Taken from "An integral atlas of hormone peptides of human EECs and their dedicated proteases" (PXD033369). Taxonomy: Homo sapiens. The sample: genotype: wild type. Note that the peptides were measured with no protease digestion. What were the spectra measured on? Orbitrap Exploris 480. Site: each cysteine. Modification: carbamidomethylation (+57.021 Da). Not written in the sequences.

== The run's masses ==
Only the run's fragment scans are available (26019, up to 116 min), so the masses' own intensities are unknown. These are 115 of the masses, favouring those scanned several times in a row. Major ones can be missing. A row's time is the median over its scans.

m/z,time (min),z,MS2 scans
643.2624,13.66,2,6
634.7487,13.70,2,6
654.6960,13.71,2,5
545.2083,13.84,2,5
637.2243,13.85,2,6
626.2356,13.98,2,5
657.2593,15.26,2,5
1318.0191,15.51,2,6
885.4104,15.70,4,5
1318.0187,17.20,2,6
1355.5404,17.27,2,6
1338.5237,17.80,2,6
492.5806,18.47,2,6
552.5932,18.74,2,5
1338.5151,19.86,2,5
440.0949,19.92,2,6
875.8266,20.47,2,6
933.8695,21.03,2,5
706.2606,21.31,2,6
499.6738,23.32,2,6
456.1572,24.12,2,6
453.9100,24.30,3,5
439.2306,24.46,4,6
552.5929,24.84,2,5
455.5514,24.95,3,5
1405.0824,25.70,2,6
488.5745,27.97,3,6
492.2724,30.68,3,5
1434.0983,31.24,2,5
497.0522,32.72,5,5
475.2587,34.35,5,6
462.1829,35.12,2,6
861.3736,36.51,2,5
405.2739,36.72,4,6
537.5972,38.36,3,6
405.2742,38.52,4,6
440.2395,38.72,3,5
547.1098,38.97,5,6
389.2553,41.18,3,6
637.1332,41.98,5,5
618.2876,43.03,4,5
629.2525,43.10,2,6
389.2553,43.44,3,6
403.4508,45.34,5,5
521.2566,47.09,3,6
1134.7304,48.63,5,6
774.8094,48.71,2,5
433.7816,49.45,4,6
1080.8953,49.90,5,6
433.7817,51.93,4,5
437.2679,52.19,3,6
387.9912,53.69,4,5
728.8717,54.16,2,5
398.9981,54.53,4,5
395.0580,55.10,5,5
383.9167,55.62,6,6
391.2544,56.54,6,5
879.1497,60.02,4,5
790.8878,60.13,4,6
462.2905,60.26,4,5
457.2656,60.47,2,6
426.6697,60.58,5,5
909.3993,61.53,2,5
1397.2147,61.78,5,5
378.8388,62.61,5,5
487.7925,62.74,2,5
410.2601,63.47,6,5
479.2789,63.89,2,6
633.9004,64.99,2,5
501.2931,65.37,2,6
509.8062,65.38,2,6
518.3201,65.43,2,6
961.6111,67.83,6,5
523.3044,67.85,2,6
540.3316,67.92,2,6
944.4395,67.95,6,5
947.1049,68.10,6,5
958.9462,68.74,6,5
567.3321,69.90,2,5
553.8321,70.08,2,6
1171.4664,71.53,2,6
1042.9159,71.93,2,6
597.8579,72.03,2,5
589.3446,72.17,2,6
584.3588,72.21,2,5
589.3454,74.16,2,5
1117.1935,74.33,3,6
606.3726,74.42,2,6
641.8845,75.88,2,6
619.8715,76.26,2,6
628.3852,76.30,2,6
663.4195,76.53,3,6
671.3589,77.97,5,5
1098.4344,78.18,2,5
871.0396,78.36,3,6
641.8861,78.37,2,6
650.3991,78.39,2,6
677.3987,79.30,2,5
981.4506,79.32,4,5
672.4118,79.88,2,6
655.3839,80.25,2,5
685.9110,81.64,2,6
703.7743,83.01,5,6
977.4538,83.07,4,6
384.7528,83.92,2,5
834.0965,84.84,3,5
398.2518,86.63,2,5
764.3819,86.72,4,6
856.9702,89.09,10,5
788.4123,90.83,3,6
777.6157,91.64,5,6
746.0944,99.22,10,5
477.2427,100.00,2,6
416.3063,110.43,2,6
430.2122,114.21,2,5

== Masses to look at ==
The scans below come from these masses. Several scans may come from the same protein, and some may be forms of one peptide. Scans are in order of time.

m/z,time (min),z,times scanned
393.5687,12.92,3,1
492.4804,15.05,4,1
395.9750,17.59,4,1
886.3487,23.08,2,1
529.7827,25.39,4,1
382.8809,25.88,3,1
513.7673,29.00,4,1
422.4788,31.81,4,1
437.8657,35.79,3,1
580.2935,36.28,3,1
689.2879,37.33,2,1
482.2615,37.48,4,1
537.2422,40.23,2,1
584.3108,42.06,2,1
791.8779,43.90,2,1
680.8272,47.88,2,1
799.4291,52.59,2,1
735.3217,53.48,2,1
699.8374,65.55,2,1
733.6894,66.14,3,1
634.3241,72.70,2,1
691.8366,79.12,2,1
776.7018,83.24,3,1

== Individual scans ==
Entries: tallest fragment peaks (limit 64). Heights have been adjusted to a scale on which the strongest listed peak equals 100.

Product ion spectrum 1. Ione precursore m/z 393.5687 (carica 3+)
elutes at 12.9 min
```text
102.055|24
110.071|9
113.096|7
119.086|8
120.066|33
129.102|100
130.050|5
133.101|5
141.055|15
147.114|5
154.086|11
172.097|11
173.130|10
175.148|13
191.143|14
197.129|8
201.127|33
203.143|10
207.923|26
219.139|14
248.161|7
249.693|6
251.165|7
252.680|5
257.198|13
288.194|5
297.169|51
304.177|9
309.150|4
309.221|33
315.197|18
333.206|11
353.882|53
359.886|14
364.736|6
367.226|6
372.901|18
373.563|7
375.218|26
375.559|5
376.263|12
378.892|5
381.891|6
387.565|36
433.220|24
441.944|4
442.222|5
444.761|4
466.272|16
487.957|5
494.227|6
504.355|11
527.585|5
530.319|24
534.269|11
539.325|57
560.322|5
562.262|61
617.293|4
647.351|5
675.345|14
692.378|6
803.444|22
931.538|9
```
Shortlist:
  RFEELKKKT, very high, 99%
Source protein: IST1 homolog (IST1, P53990)
Peak annotations: y1 (120.07), y2 (248.16), y4 (504.36), y4++ (252.68), y5++ (309.22), b2 (304.18), b3 (433.22), b4 (562.26), b5 (675.35), b6 (803.44), b7 (931.54), b7++ (466.27), b8++ (530.32), y1-H2O (102.06), y6-H2O++ (364.74), a4 (534.27), a5 (647.35), parent-H2O+++ (387.57)

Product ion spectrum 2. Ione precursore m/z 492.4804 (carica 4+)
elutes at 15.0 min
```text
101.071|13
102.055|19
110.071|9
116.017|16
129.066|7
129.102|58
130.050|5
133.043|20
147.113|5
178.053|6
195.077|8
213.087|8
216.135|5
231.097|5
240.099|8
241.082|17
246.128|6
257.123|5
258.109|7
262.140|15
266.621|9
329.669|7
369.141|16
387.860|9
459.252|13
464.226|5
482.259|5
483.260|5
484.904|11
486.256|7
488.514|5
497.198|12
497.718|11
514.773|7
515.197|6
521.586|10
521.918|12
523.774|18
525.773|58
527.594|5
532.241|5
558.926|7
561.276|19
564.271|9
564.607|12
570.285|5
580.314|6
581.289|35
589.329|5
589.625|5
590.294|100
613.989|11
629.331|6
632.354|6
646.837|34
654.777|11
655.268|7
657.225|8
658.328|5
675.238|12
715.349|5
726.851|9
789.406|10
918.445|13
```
Shortlist:
  EEQQCLESCRGISKKD, very high, 99%
Source protein: Kunitz-type protease inhibitor 1 (SPINT1, O43278)
Peak annotations: y2 (262.14), y8++ (482.26), y9++ (525.77), y10++ (590.29), y11++ (646.84), y12++ (726.85), y12+++ (484.90), y13+++ (527.59), b5 (675.24), y10-H2O++ (581.29), b2-H2O (241.08), b3-H2O (369.14), b4-H2O (497.20), b5-H2O (657.23), a1 (102.06), a2 (231.10), internal SK (216.14), internal EQ-H2O (240.10), internal QQ (257.12), internal EQ (258.11), imm. Q (101.07), imm. C(cam) (133.04)

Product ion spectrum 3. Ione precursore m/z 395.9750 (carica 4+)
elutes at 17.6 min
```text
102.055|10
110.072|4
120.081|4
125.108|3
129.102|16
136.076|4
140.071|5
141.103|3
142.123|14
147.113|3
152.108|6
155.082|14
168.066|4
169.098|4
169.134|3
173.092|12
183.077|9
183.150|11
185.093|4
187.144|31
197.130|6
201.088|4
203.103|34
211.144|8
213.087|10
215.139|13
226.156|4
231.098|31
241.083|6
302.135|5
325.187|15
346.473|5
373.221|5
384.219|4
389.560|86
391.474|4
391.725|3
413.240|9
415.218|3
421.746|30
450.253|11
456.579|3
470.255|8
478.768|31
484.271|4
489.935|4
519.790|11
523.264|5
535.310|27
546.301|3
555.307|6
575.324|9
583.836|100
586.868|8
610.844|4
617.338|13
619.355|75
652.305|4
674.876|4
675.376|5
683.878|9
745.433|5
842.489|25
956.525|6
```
Shortlist:
  LTEAPLNPKANREK, very high, 99%
Source protein: Actin, cytoplasmic 1 (ACTB, P60709) (or a close relative)
Peak annotations: y1 (147.11), y4 (546.30), y5 (617.34), y6 (745.43), y6++ (373.22), y7 (842.49), y7++ (421.75), y8 (956.53), y8++ (478.77), y9++ (535.31), y10++ (583.84), y10+++ (389.56), y11++ (619.36), y11+++ (413.24), y12++ (683.88), y13+++ (489.94), b2 (215.14), b4 (415.22), b11++ (575.32), y1-H2O (129.10), y8-NH3++ (470.26), y11-NH3++ (610.84), y12-H2O++ (674.88), b2-H2O (197.13), a2 (187.14), parent-H2O++++ (391.47), internal AP-CO (141.10), internal AP (169.10), internal EA-CO (173.09), internal EA-H2O (183.08), internal PL-CO (183.15), internal EA (201.09), internal TE-CO (203.10), internal PL (211.14), internal TE-H2O (213.09), internal PK (226.16), internal TE (231.10), internal TEA (302.14), internal PLN (325.19), imm. E (102.06), parent-H2O++++ M+1 (391.73), y12-H2O++ M+1 (675.38)

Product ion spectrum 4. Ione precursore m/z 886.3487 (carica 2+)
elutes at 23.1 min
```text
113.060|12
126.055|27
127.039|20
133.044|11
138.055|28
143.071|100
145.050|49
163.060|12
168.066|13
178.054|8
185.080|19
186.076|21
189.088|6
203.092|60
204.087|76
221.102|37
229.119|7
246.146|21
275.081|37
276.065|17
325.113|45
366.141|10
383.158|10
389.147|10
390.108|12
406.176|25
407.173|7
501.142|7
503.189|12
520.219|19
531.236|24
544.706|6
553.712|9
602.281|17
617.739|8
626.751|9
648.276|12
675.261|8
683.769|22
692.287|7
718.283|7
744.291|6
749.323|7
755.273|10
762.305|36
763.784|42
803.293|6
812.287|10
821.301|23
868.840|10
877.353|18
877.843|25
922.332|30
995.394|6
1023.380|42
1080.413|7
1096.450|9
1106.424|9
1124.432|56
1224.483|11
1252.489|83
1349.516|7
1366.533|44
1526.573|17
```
Shortlist:
  DCVRACCTTQNCNL, high, 90%
Source protein: Kunitz-type protease inhibitor 1 (SPINT1, O43278)
Peak annotations: y2 (246.15), y3 (406.18), y4 (520.22), y5 (648.28), y6 (749.32), b2 (276.07), b4 (531.24), b6 (762.31), b7 (922.33), b8 (1023.38), b9 (1124.43), b10 (1252.49), b10++ (626.75), b11 (1366.53), b11++ (683.77), b12 (1526.57), b12++ (763.78), y2-NH3 (229.12), y3-NH3 (389.15), y4-NH3 (503.19), b6-H2O (744.29), b9-H2O (1106.42), b9-H2O++ (553.71), b10-H2O++ (617.74), b11-NH3 (1349.52), b11-NH3++ (675.26), b12-NH3++ (755.27), b13-NH3++ (812.29), parent-H2O++ (877.35), parent-NH3++ (877.84), internal NC (275.08), imm. C(cam) (133.04)

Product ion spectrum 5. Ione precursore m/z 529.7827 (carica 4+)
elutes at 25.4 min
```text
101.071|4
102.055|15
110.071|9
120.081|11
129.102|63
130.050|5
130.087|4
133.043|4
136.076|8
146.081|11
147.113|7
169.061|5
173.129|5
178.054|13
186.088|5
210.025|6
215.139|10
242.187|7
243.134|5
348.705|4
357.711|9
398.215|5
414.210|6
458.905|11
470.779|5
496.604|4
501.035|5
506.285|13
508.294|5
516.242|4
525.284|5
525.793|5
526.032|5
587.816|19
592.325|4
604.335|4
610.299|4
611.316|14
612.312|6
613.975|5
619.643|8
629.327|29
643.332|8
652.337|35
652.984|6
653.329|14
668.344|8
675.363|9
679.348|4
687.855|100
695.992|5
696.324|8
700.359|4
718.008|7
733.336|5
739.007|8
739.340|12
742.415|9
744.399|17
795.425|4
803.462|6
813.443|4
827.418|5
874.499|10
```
Shortlist:
  LKEGGGSLAEYHAKASEQLK, very high, 99%
Source protein: Apolipoprotein A-I (APOA1, P15497, Bos taurus), a common contaminant
Peak annotations: y1 (147.11), y5 (604.34), y6 (675.36), y7 (803.46), y8 (874.50), y9++ (506.29), y10++ (587.82), y11++ (652.34), y12++ (687.86), y12+++ (458.91), y13++ (744.40), y13+++ (496.60), y19+++ (668.34), b2 (242.19), b7 (629.33), b8 (742.42), b9 (813.44), b18+++ (619.64), y1-H2O (129.10), y1-NH3 (130.09), y11-H2O++ (643.33), y12-NH3++ (679.35), b7-H2O (611.32), b9-H2O (795.43), parent-H2O++++ (525.28), imm. Q (101.07), imm. E (102.06), imm. H (110.07), imm. Y (136.08)

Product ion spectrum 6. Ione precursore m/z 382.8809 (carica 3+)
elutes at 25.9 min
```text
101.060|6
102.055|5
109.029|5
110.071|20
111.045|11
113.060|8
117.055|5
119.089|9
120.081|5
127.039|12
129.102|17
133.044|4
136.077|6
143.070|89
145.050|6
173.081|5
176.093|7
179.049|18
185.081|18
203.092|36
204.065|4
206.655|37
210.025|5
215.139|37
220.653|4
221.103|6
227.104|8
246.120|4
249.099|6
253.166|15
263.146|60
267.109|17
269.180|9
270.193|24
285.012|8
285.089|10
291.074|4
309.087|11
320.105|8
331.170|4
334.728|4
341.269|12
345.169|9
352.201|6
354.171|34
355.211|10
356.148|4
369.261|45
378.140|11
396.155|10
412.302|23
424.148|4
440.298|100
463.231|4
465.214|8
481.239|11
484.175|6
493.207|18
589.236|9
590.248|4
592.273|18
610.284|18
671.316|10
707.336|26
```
Shortlist:
  LRVAPEEHPV, very high, 99%
Source protein: Actin, cytoplasmic 1 (ACTB, P60709) (or a close relative)
Peak annotations: y2 (215.14), y3 (352.20), y4 (481.24), y5 (610.28), y6 (707.34), y6++ (354.17), b2 (270.19), b3 (369.26), b4 (440.30), b4++ (220.65), b5++ (269.18), y4-H2O (463.23), y5-H2O (592.27), y6-H2O++ (345.17), b2-NH3 (253.17), a3 (341.27), a4 (412.30), internal PE (227.10), internal EH-H2O (249.10), internal EH (267.11), internal PEE (356.15), internal EEH-H2O (378.14), internal EEH (396.16), internal PEEH (493.21), imm. E (102.06), imm. H (110.07)

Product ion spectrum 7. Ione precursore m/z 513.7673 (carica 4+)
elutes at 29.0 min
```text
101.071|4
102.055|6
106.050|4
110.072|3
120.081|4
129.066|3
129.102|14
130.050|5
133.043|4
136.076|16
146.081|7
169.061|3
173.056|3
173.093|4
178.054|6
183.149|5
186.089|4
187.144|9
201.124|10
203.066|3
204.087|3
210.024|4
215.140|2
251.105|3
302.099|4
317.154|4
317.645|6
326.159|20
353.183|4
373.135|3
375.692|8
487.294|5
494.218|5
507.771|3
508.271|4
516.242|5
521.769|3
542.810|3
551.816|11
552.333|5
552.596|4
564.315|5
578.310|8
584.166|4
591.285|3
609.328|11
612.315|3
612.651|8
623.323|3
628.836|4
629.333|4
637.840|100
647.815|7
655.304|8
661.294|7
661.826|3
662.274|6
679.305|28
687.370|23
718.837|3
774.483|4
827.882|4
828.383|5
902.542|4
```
Shortlist:
  GQKDSYVGDEAQSKRGILT, very high, 99%
Source protein: Actin, cytoplasmic 1 (ACTB, P60709) (or a close relative)
Peak annotations: y7 (774.48), y8 (902.54), y9++ (487.29), y10++ (551.82), y11++ (609.33), y12++ (637.84), y13++ (687.37), b2 (186.09), b5 (516.24), b6 (679.31), y1-H2O (102.06), y2-H2O (215.14), y10-H2O++ (542.81), y12-H2O++ (628.84), b2-NH3 (169.06), b6-H2O (661.29), b6-NH3 (662.27), internal GD (173.06), internal DS (203.07), internal SY (251.11), internal GDE (302.10), internal GDEA (373.14), imm. Q (101.07), imm. Y (136.08), y12-H2O++ M+1 (629.33)

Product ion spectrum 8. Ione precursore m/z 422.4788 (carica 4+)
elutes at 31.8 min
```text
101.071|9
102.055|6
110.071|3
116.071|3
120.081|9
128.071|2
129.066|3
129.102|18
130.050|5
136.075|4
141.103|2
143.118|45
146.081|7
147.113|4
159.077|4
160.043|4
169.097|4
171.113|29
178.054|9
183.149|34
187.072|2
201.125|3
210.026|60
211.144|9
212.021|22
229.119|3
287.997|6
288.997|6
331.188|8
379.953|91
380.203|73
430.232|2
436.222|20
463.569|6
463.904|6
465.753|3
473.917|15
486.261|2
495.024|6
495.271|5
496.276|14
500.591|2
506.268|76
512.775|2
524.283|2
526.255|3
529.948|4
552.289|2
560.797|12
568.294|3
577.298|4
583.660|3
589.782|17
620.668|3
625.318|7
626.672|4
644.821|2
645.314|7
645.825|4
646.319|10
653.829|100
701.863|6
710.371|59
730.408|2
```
Shortlist:
  VAPLGEEFREGARQK, very high, 99%
Source protein: Apolipoprotein A-I (APOA1, P15497, Bos taurus), a common contaminant
Peak annotations: y1 (147.11), y8++ (496.28), y8+++ (331.19), y9++ (560.80), y10++ (625.32), y11++ (653.83), y11+++ (436.22), y12++ (710.37), y12+++ (473.92), y13+++ (506.27), y13++++ (379.95), y14+++ (529.95), b2 (171.11), y1-H2O (129.10), y9-NH3++ (552.29), y11-H2O++ (644.82), y11-NH3++ (645.31), y12-NH3++ (701.86), a2 (143.12), internal GA (129.07), internal AP-CO (141.10), internal GE-CO (159.08), internal AP (169.10), internal PL-CO (183.15), internal GE (187.07), internal PL (211.14), internal PLGEE (526.26), imm. Q (101.07), imm. E (102.06), imm. F (120.08), y13++++ M+1 (380.20)

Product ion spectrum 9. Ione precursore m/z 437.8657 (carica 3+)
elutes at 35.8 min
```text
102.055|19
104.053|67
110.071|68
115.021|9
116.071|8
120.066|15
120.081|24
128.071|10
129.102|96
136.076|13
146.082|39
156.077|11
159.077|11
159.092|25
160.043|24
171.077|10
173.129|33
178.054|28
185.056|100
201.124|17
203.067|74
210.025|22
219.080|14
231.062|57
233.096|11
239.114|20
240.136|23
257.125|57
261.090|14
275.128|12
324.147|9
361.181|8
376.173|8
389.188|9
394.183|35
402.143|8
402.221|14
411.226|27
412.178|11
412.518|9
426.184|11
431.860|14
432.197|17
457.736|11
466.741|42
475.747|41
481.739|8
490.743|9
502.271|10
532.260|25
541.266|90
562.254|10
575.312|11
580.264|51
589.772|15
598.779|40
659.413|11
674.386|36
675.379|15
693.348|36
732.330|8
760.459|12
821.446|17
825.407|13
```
Shortlist:
  DDMEKIWHHT, very high, 99%
Source protein: Actin, cytoplasmic 1 (ACTB, P60709) (or a close relative)
Peak annotations: y1 (120.07), y2 (257.13), y3 (394.18), y4 (580.26), y5 (693.35), y6 (821.45), y6++ (411.23), y7++ (475.75), y8++ (541.27), y8+++ (361.18), y9++ (598.78), b2 (231.06), b6 (732.33), y1-H2O (102.06), y2-H2O (239.11), y3-H2O (376.17), y4-H2O (562.25), y6-H2O++ (402.22), y7-H2O++ (466.74), y8-H2O++ (532.26), y9-H2O++ (589.77), a2 (203.07), parent-H2O+++ (431.86), internal ME-CO (233.10), internal ME (261.09), internal HH (275.13), internal WH (324.15), internal MEK (389.19), internal MEKI (502.27), imm. M (104.05), imm. H (110.07), imm. W (159.09), parent-H2O+++ M+1 (432.20)

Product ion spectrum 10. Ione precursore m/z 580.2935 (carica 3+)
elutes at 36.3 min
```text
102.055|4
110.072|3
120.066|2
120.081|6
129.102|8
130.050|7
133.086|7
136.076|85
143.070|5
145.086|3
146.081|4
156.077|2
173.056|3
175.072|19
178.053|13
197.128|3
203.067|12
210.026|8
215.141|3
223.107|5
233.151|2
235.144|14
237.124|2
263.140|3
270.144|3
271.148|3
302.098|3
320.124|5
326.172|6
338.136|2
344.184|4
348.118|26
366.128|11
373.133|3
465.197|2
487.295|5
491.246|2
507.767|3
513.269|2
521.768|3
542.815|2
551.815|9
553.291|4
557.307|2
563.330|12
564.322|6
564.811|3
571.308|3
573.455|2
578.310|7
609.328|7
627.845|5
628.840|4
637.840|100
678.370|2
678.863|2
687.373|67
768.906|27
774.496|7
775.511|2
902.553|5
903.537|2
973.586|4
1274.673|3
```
Relative to scan 7, the neutral mass is about 313.18 Da lighter. The peaks in common include scan 7's y8, y9++, y10++, y11++, y12++ and y13++. Shifted by that mass: scan 7's b5 to 203.07 (b2 here), b6 to 366.13 (b3 here).
Shortlist:
  DSYVGDEAQSKRGILT, very high, 99%
Source protein: Actin, cytoplasmic 1 (ACTB, P60709) (or a close relative)
Peak annotations: y1 (120.07), y2 (233.15), y8 (902.55), y9 (973.59), y9++ (487.30), y10++ (551.82), y11++ (609.33), y12 (1274.67), y12++ (637.84), y13++ (687.37), y14++ (768.91), b2 (203.07), b3 (366.13), b4 (465.20), y1-H2O (102.06), y2-H2O (215.14), y10-H2O++ (542.82), y12-H2O++ (628.84), y13-H2O++ (678.37), y13-NH3++ (678.86), b3-H2O (348.12), a2 (175.07), a3 (338.14), internal GD (173.06), internal YV-CO (235.14), internal YV (263.14), internal GDE (302.10), internal GDEA (373.13), imm. Y (136.08)

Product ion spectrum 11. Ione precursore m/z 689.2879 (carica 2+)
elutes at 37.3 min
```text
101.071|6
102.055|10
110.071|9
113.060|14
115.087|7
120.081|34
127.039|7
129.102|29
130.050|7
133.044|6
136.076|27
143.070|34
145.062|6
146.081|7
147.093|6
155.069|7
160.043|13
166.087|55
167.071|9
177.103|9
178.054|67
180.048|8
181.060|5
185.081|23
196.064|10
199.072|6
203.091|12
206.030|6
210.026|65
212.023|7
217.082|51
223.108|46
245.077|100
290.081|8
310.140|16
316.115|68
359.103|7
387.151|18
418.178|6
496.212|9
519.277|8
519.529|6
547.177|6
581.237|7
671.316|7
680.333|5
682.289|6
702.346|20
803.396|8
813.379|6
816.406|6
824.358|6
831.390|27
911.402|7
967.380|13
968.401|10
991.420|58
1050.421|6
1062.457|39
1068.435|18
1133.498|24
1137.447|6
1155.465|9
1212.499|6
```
Shortlist:
  DEAACEKYTSGF, very high, 99%
Source protein: Kunitz-type protease inhibitor 1 (SPINT1, O43278)
Peak annotations: y1 (166.09), y2 (223.11), y3 (310.14), y6 (702.35), y7 (831.39), y8 (991.42), y8++ (496.21), y9 (1062.46), y10 (1133.50), b2 (245.08), b3 (316.12), b4 (387.15), b5 (547.18), b8 (967.38), b9 (1068.44), b10 (1155.47), y7-H2O (813.38), b9-H2O (1050.42), b10-H2O (1137.45), a2 (217.08), internal SG (145.06), internal CE (290.08), internal CEK (418.18), internal CEKY (581.24), imm. E (102.06), imm. F (120.08), imm. C(cam) (133.04), imm. Y (136.08)

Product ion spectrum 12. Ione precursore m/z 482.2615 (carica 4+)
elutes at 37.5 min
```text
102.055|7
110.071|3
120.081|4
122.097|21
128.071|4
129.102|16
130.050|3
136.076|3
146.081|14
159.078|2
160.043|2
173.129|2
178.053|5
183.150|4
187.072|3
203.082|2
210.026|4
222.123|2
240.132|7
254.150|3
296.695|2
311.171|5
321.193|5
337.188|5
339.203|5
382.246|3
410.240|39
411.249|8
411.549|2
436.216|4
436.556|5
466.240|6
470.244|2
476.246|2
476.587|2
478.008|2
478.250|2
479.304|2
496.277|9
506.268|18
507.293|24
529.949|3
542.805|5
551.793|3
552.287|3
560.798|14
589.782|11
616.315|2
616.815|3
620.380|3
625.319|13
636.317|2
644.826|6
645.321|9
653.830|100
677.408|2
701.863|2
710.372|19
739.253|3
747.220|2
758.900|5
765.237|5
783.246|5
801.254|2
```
Relative to scan 8, the neutral mass is about 239.13 Da heavier. Shared peaks include that scan's y8++, y9++, y10++, y11++, y12++, y13+++ and y14+++. Shifted by that mass: scan 8's b2 to 410.24 (b4 here).
Shortlist:
  (-17.03)-QKVAPLGEEFREGARQK, very high, 99%
Source protein: Apolipoprotein A-I (APOA1, P15497, Bos taurus), a common contaminant
Peak annotations: y8++ (496.28), y9++ (560.80), y10++ (625.32), y11++ (653.83), y12++ (710.37), y13++ (758.90), y13+++ (506.27), y14+++ (529.95), b2 (240.13), b3 (339.20), b4 (410.24), b5 (507.29), b5++ (254.15), b6 (620.38), y1-H2O (129.10), y9-H2O++ (551.79), y9-NH3++ (552.29), y10-H2O++ (616.32), y11-H2O++ (644.83), y11-NH3++ (645.32), y12-NH3++ (701.86), b2-H2O (222.12), b3-H2O (321.19), a4 (382.25), parent-NH3++++ (478.01), internal GE-CO (159.08), internal GE (187.07), imm. E (102.06), imm. F (120.08), y10-H2O++ M+1 (616.82)

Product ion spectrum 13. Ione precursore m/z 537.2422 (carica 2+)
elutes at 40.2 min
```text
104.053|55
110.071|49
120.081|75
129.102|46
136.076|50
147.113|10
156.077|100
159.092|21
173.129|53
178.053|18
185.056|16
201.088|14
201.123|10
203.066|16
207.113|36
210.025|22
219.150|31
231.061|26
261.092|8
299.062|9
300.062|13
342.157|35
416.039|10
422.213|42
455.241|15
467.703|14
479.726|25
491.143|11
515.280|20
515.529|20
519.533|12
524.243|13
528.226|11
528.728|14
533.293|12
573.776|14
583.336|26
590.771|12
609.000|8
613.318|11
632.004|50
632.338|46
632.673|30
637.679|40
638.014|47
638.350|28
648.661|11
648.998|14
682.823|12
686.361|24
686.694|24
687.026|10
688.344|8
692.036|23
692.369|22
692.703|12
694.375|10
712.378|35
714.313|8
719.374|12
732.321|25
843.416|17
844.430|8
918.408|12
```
Against scan 9, this peptide measures about 238.11 Da lighter. Shared peaks include scan 9's b2 and b6. Shifted by that mass, divided by the ion's charge: scan 9's y3 to 156.08 (y1 here), y4 to 342.16 (y2 here), y5 to 455.24 (y3 here), y6 to 583.34 (y4 here), y8++ to 422.21 (y6++ here).
Shortlist:
  DDMEKIWH, very high, 99%
Source protein: Actin, cytoplasmic 1 (ACTB, P60709) (or a close relative)
Peak annotations: y1 (156.08), y2 (342.16), y3 (455.24), y4 (583.34), y5 (712.38), y6 (843.42), y6++ (422.21), y7++ (479.73), b2 (231.06), b4 (491.14), b6 (732.32), b7 (918.41), b6-H2O (714.31), a2 (203.07), parent-NH3++ (528.73), imm. M (104.05), imm. H (110.07), imm. W (159.09)

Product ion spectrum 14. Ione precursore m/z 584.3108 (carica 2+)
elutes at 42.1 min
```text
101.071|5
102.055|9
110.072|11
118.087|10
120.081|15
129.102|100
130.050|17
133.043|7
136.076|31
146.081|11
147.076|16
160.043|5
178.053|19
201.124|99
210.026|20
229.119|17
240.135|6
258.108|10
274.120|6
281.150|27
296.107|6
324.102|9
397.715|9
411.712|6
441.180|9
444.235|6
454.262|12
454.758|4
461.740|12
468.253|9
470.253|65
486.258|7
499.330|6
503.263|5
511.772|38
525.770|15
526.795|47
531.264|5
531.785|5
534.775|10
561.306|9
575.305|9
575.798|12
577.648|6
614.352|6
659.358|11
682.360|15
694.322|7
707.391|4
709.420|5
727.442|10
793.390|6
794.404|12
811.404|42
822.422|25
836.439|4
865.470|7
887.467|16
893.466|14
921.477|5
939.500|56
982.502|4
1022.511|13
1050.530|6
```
Shortlist:
  DIKEKLCYV, very high, 99%
Source protein: Actin, cytoplasmic 1 (ACTB, P60709) (or a close relative)
Peak annotations: y1 (118.09), y2 (281.15), y3 (441.18), y5 (682.36), y6 (811.40), y7 (939.50), y7++ (470.25), y8++ (526.80), b2 (229.12), b4 (486.26), b5 (614.35), b6 (727.44), b7 (887.47), b7++ (444.24), b8 (1050.53), b8++ (525.77), y6-H2O (793.39), y7-NH3++ (461.74), b6-H2O (709.42), a2 (201.12), parent-H2O++ (575.31), parent-NH3++ (575.80), internal LC (274.12), internal CY-CO (296.11), internal CY (324.10), internal EKLC (531.26), imm. E (102.06), imm. C(cam) (133.04), imm. Y (136.08)

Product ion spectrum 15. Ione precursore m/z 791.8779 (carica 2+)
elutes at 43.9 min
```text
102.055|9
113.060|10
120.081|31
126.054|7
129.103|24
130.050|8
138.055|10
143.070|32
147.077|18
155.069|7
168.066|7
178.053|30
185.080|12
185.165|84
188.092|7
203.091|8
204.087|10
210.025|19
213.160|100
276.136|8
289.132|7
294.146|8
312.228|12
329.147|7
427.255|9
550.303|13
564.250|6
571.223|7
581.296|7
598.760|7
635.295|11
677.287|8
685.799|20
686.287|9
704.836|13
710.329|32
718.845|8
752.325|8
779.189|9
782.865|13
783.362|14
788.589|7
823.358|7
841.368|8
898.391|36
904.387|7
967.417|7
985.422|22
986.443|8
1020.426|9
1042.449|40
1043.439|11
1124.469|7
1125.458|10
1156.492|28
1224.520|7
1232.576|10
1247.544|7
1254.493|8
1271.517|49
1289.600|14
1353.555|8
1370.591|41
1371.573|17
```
Shortlist:
  LVVDNGSGMCKAGFAG, high, 90%
Source protein: Actin, cytoplasmic 1 (ACTB, P60709)
Peak annotations: y2 (147.08), y3 (294.15), y6 (550.30), y7 (710.33), y8 (841.37), y9 (898.39), y10 (985.42), y11 (1042.45), y12 (1156.49), y13 (1271.52), y14 (1370.59), y14++ (685.80), b2 (213.16), b3 (312.23), b4 (427.26), b12 (1232.58), b13 (1289.60), b14++ (718.85), y3-H2O (276.14), y10-H2O (967.42), y13-NH3 (1254.49), y14-NH3 (1353.56), y14-NH3++ (677.29), b6-NH3 (581.30), a2 (185.17), parent-H2O++ (782.87), parent-NH3++ (783.36), internal CK (289.13), internal VDN (329.15), imm. F (120.08)

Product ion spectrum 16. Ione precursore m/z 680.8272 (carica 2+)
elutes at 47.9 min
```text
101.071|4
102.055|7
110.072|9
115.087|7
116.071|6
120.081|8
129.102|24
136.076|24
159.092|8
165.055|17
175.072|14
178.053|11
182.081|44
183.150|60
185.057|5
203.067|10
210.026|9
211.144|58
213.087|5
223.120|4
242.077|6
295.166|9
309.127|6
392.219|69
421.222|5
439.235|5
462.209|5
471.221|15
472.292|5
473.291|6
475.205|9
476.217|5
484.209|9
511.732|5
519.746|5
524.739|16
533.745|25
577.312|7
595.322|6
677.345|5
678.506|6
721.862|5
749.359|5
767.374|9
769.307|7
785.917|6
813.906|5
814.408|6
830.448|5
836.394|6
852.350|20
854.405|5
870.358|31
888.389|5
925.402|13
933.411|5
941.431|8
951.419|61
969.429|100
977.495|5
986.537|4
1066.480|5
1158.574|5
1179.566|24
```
Shortlist:
  DSGDGVTHTVPIY, very high, 99%
Source protein: Actin, cytoplasmic 1 (ACTB, P60709) (or a close relative)
Peak annotations: y1 (182.08), y2 (295.17), y3 (392.22), y7 (830.45), y9 (986.54), y11 (1158.57), b2 (203.07), b8 (769.31), b9 (870.36), b10 (969.43), b11 (1066.48), b11++ (533.75), b12 (1179.57), b2-H2O (185.06), b3-H2O (242.08), b9-H2O (852.35), b10-H2O (951.42), b10-H2O++ (476.22), b11-H2O++ (524.74), a2 (175.07), a10 (941.43), internal PI-CO (183.15), internal PI (211.14), imm. H (110.07), imm. Y (136.08)

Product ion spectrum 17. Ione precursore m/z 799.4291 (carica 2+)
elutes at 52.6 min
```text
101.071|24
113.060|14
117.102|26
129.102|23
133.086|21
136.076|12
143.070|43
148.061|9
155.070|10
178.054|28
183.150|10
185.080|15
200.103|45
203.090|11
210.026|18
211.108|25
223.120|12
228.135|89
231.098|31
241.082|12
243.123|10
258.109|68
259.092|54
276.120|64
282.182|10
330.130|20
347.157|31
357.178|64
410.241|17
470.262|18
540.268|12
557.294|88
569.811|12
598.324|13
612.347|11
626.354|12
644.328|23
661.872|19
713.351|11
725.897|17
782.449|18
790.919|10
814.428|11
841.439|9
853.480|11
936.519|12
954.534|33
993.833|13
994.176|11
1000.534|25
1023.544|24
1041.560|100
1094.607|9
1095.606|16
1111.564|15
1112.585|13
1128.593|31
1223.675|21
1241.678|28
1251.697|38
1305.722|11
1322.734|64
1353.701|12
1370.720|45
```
Shortlist:
  VQELQDKLSPLAQE, very high, 99%
Source protein: Apolipoprotein A-I (APOA1, P15497, Bos taurus), a common contaminant
Peak annotations: y1 (148.06), y2 (276.12), y3 (347.16), y5 (557.29), y6 (644.33), y9 (1000.53), y10 (1128.59), y11 (1241.68), y12 (1370.72), b2 (228.14), b3 (357.18), b4 (470.26), b5 (598.32), b6 (713.35), b7 (841.44), b8 (954.53), b9 (1041.56), b10++ (569.81), b11 (1251.70), b11++ (626.35), b12 (1322.73), b12++ (661.87), b13++ (725.90), y2-H2O (258.11), y2-NH3 (259.09), y3-NH3 (330.13), y5-NH3 (540.27), y10-NH3 (1111.56), y11-H2O (1223.68), y12-NH3 (1353.70), b2-NH3 (211.11), b8-H2O (936.52), b9-H2O (1023.54), parent-NH3++ (790.92), internal AQ (200.10), internal PLA (282.18), internal PLAQ (410.24), imm. Q (101.07)

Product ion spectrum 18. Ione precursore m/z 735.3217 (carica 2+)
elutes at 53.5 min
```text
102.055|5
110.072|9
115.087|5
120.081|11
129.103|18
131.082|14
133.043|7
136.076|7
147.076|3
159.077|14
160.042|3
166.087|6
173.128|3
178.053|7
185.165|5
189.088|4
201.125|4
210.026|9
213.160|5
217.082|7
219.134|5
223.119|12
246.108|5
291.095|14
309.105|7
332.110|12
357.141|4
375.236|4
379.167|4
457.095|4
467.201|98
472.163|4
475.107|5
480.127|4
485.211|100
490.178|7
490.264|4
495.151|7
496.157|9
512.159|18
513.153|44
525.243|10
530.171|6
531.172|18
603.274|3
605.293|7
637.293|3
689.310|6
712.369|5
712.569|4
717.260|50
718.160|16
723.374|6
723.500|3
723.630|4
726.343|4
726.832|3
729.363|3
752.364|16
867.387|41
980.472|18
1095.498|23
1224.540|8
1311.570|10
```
Shortlist:
  SASEDIDFDDLSR, very high, 99%
Source protein: IST1 homolog (IST1, P53990)
Peak annotations: y3 (375.24), y4 (490.26), y5 (605.29), y6 (752.36), y7 (867.39), y8 (980.47), y9 (1095.50), y10 (1224.54), y11 (1311.57), b2 (159.08), b3 (246.11), b5 (490.18), b4-H2O (357.14), b5-H2O (472.16), a2 (131.08), internal SED (332.11), imm. E (102.06), imm. F (120.08)

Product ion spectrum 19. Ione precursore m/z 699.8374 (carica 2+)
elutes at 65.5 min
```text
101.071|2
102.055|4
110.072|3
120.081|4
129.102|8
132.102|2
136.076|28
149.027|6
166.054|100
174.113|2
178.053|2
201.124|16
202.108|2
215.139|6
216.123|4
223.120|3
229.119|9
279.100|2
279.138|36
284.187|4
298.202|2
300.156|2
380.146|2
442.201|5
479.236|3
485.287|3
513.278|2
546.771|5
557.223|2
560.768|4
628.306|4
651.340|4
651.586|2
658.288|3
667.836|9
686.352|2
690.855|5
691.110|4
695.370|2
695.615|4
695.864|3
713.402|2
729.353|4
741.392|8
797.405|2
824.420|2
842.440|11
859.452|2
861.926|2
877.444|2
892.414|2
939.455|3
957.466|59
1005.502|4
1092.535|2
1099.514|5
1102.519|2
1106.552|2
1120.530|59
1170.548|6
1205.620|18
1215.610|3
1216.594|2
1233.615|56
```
Shortlist:
  DLAGRDLTDYLM(+15.99), very high, 99%
Source protein: Actin, cytoplasmic 1 (ACTB, P60709) (or a close relative)
Peak annotations: y1 (166.05), y2 (279.14), y3 (442.20), y4 (557.22), y9 (1099.51), y10 (1170.55), b2 (229.12), b3 (300.16), b5 (513.28), b6 (628.31), b7 (741.39), b8 (842.44), b9 (957.47), b9++ (479.24), b10 (1120.53), b10++ (560.77), b11 (1233.62), y1-CH4SO (102.06), y2-CH4SO (215.14), y10-CH4SO (1106.55), b9-H2O (939.46), b10-H2O (1102.52), b11-H2O (1215.61), b11-NH3 (1216.59), a2 (201.12), a5 (485.29), a10 (1092.54), a11 (1205.62), parent-CH4SO++ (667.84), internal DY (279.10), internal TDY (380.15), imm. Y (136.08)

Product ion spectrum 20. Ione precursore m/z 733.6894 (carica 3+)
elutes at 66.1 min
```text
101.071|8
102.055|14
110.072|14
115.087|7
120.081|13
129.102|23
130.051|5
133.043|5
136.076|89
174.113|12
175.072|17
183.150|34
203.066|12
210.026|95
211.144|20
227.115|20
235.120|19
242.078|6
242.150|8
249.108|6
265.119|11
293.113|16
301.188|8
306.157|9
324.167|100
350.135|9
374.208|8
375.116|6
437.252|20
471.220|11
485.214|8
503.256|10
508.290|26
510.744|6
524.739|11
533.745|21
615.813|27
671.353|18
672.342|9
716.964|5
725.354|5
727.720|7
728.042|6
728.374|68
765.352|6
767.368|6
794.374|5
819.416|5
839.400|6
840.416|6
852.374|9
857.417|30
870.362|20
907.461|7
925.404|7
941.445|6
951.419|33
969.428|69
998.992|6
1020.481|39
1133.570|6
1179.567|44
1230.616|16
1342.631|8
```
Against scan 16, the neutral mass is about 838.41 Da heavier. Shared peaks include scan 16's b2, b9, b10, b11++ and b12. Shifted by that mass: that scan's y1 to 1020.48 (y9 here), y2 to 1133.57 (y10 here), y3 to 1230.62 (y11 here).
Shortlist:
  DSGDGVTHTVPIYEGYALPHA, high, 90%
Source protein: Actin, cytoplasmic 1 (ACTB, P60709) (or a close relative)
Peak annotations: y2 (227.12), y3 (324.17), y4 (437.25), y5 (508.29), y6 (671.35), y7 (728.37), y8 (857.42), y9 (1020.48), y9++ (510.74), y10 (1133.57), y11 (1230.62), y11++ (615.81), y19++ (998.99), b2 (203.07), b4 (375.12), b9 (870.36), b10 (969.43), b10++ (485.21), b11++ (533.75), b12 (1179.57), b13 (1342.63), y3-H2O (306.16), y8-H2O (839.40), b3-H2O (242.08), b10-H2O (951.42), b11-H2O++ (524.74), a2 (175.07), internal PI-CO (183.15), internal PI (211.14), internal PH (235.12), internal YE-CO (265.12), internal YE (293.11), internal YEG (350.14), internal PIY (374.21), imm. E (102.06), imm. H (110.07), imm. Y (136.08)

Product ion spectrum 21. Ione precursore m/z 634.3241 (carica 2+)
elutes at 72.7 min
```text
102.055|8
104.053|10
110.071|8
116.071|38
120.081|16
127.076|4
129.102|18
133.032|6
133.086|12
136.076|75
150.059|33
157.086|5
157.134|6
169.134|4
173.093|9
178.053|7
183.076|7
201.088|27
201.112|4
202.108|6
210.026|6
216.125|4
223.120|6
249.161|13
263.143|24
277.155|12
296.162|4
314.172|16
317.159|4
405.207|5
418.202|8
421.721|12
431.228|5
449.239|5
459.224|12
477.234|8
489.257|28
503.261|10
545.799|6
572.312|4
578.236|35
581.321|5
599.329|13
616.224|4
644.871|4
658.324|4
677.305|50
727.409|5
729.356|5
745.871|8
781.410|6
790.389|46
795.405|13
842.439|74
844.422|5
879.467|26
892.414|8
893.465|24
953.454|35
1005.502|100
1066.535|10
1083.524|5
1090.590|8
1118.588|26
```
Shortlist:
  LAGRDLTDYLM, very high, 99%
Source protein: Actin, cytoplasmic 1 (ACTB, P60709) (or a close relative)
Peak annotations: y1 (150.06), y2 (263.14), y9 (1083.52), b7 (727.41), b8 (842.44), b8++ (421.72), b9 (1005.50), b10 (1118.59), a2 (157.13), a10 (1090.59), imm. M (104.05), imm. Y (136.08)

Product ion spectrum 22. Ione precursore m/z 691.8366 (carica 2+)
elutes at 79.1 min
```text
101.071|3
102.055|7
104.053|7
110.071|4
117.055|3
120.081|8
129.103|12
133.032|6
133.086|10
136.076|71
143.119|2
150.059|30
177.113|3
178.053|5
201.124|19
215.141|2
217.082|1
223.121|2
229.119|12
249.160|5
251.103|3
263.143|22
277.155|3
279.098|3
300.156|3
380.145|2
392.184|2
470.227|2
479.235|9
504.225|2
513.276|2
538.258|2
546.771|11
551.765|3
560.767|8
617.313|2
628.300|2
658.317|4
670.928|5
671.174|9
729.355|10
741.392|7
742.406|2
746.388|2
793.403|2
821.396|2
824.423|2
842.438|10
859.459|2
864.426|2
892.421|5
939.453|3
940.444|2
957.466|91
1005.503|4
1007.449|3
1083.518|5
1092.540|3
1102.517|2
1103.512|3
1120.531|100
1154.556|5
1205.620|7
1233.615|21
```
Against scan 19, this peptide measures about 16.00 Da lighter. Shared peaks include scan 19's b6, b7, b8, b9, b9++, b10, b10++ and b11. Shifted by that mass: scan 19's y2 to 263.14, y9 to 1083.52, y10 to 1154.56.
Shortlist:
  DLAGRDLTDYLM, very high, 99%
Source protein: Actin, cytoplasmic 1 (ACTB, P60709) (or a close relative)
Peak annotations: y1 (150.06), y2 (263.14), y9 (1083.52), y10 (1154.56), b2 (229.12), b3 (300.16), b5 (513.28), b6 (628.30), b7 (741.39), b8 (842.44), b9 (957.47), b9++ (479.24), b10 (1120.53), b10++ (560.77), b11 (1233.62), b11++ (617.31), b8-H2O (824.42), b9-H2O (939.45), b9-NH3 (940.44), b9-H2O++ (470.23), b10-H2O (1102.52), b10-NH3 (1103.51), b10-H2O++ (551.77), a2 (201.12), a10 (1092.54), a11 (1205.62), internal LT (215.14), internal TD (217.08), internal YL-CO (249.16), internal DY-CO (251.10), internal YL (277.16), internal DY (279.10), internal TDY (380.15), internal DYL (392.18), imm. M (104.05), imm. Y (136.08)

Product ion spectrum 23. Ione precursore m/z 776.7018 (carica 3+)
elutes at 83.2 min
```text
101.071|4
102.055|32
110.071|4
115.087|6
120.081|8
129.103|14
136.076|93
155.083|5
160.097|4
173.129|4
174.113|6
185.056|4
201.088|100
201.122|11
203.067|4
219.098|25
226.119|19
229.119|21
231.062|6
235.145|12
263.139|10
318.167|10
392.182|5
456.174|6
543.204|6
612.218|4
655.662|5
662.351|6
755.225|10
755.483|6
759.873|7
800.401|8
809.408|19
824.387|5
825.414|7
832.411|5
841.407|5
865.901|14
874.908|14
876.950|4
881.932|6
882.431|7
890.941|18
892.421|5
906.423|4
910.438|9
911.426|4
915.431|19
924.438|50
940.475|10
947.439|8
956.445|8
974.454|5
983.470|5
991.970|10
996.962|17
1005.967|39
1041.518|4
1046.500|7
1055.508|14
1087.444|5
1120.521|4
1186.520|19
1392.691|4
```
Shortlist:
  DDPQSSWDRVKDFATVYVEA, very high, 99%
Source protein: Apolipoprotein A-I (APOA1, P15497, Bos taurus), a common contaminant
Peak annotations: y2 (219.10), y3 (318.17), b2 (231.06), b4 (456.17), b5 (543.20), b9 (1087.44), b10 (1186.52), b14++ (824.39), b15++ (874.91), b16++ (924.44), b17++ (1005.97), b18++ (1055.51), y2-H2O (201.09), y14-NH3++ (841.41), b6-H2O (612.22), b15-H2O++ (865.90), b16-H2O++ (915.43), b17-H2O++ (996.96), b18-H2O++ (1046.50), a2 (203.07), internal TV-CO (173.13), internal TV (201.12), internal PQ (226.12), internal VE (229.12), internal VY-CO (235.15), internal VY (263.14), internal YVE (392.18), imm. Q (101.07), imm. E (102.06), imm. F (120.08), imm. Y (136.08)

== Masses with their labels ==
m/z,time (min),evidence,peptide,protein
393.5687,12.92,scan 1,RFEELKKKT,IST1
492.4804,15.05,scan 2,EEQQCLESCRGISKKD,SPINT1
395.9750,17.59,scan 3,LTEAPLNPKANREK,ACTB (or a close relative)
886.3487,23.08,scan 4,DCVRACCTTQNCNL,SPINT1
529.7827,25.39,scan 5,LKEGGGSLAEYHAKASEQLK,"APOA1 of Bos taurus, a contaminant"
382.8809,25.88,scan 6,LRVAPEEHPV,ACTB (or a close relative)
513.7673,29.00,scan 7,GQKDSYVGDEAQSKRGILT,ACTB (or a close relative)
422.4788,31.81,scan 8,VAPLGEEFREGARQK,"APOA1 of Bos taurus, a contaminant"
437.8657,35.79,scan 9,DDMEKIWHHT,ACTB (or a close relative)
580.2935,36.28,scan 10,DSYVGDEAQSKRGILT,ACTB (or a close relative)
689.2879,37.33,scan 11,DEAACEKYTSGF,SPINT1
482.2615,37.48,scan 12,(-17.03)-QKVAPLGEEFREGARQK,"APOA1 of Bos taurus, a contaminant"
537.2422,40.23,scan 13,DDMEKIWH,ACTB (or a close relative)
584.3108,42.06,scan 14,DIKEKLCYV,ACTB (or a close relative)
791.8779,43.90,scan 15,LVVDNGSGMCKAGFAG,ACTB
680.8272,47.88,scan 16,DSGDGVTHTVPIY,ACTB (or a close relative)
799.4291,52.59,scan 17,VQELQDKLSPLAQE,"APOA1 of Bos taurus, a contaminant"
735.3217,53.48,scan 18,SASEDIDFDDLSR,IST1
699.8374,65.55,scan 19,DLAGRDLTDYLM(+15.99),ACTB (or a close relative)
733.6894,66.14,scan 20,DSGDGVTHTVPIYEGYALPHA,ACTB (or a close relative)
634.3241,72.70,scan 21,LAGRDLTDYLM,ACTB (or a close relative)
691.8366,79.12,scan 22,DLAGRDLTDYLM,ACTB (or a close relative)
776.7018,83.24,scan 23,DDPQSSWDRVKDFATVYVEA,"APOA1 of Bos taurus, a contaminant"

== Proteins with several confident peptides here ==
- Scans 1 and 18: 2 peptides of IST1 homolog (IST1, P53990). These scans cover residues 343-364 of its 364 residues.
- Scans 2, 4 and 11: 3 peptides of Kunitz-type protease inhibitor 1 (SPINT1, O43278). These scans cover residues 86-99, 365-376 and 433-448 of its 529 residues.
- Scans 3, 6, 7, 9, 10, 13, 14, 15, 16, 19, 20, 21 and 22: 12 peptides of Actin, cytoplasmic 1 (ACTB, P60709). These scans cover residues 8-23, 48-66, 80-89, 94-103, 105-118, 154-174, 179-190 and 211-219 of its 375 residues. 11 of the peptides could also come from a close relative.
- Scans 5, 8, 12, 17 and 23: 5 peptides of Apolipoprotein A-I (APOA1, P15497, Bos taurus), a common contaminant. These scans cover residues 25-44, 140-170 and 204-223 of its 265 residues.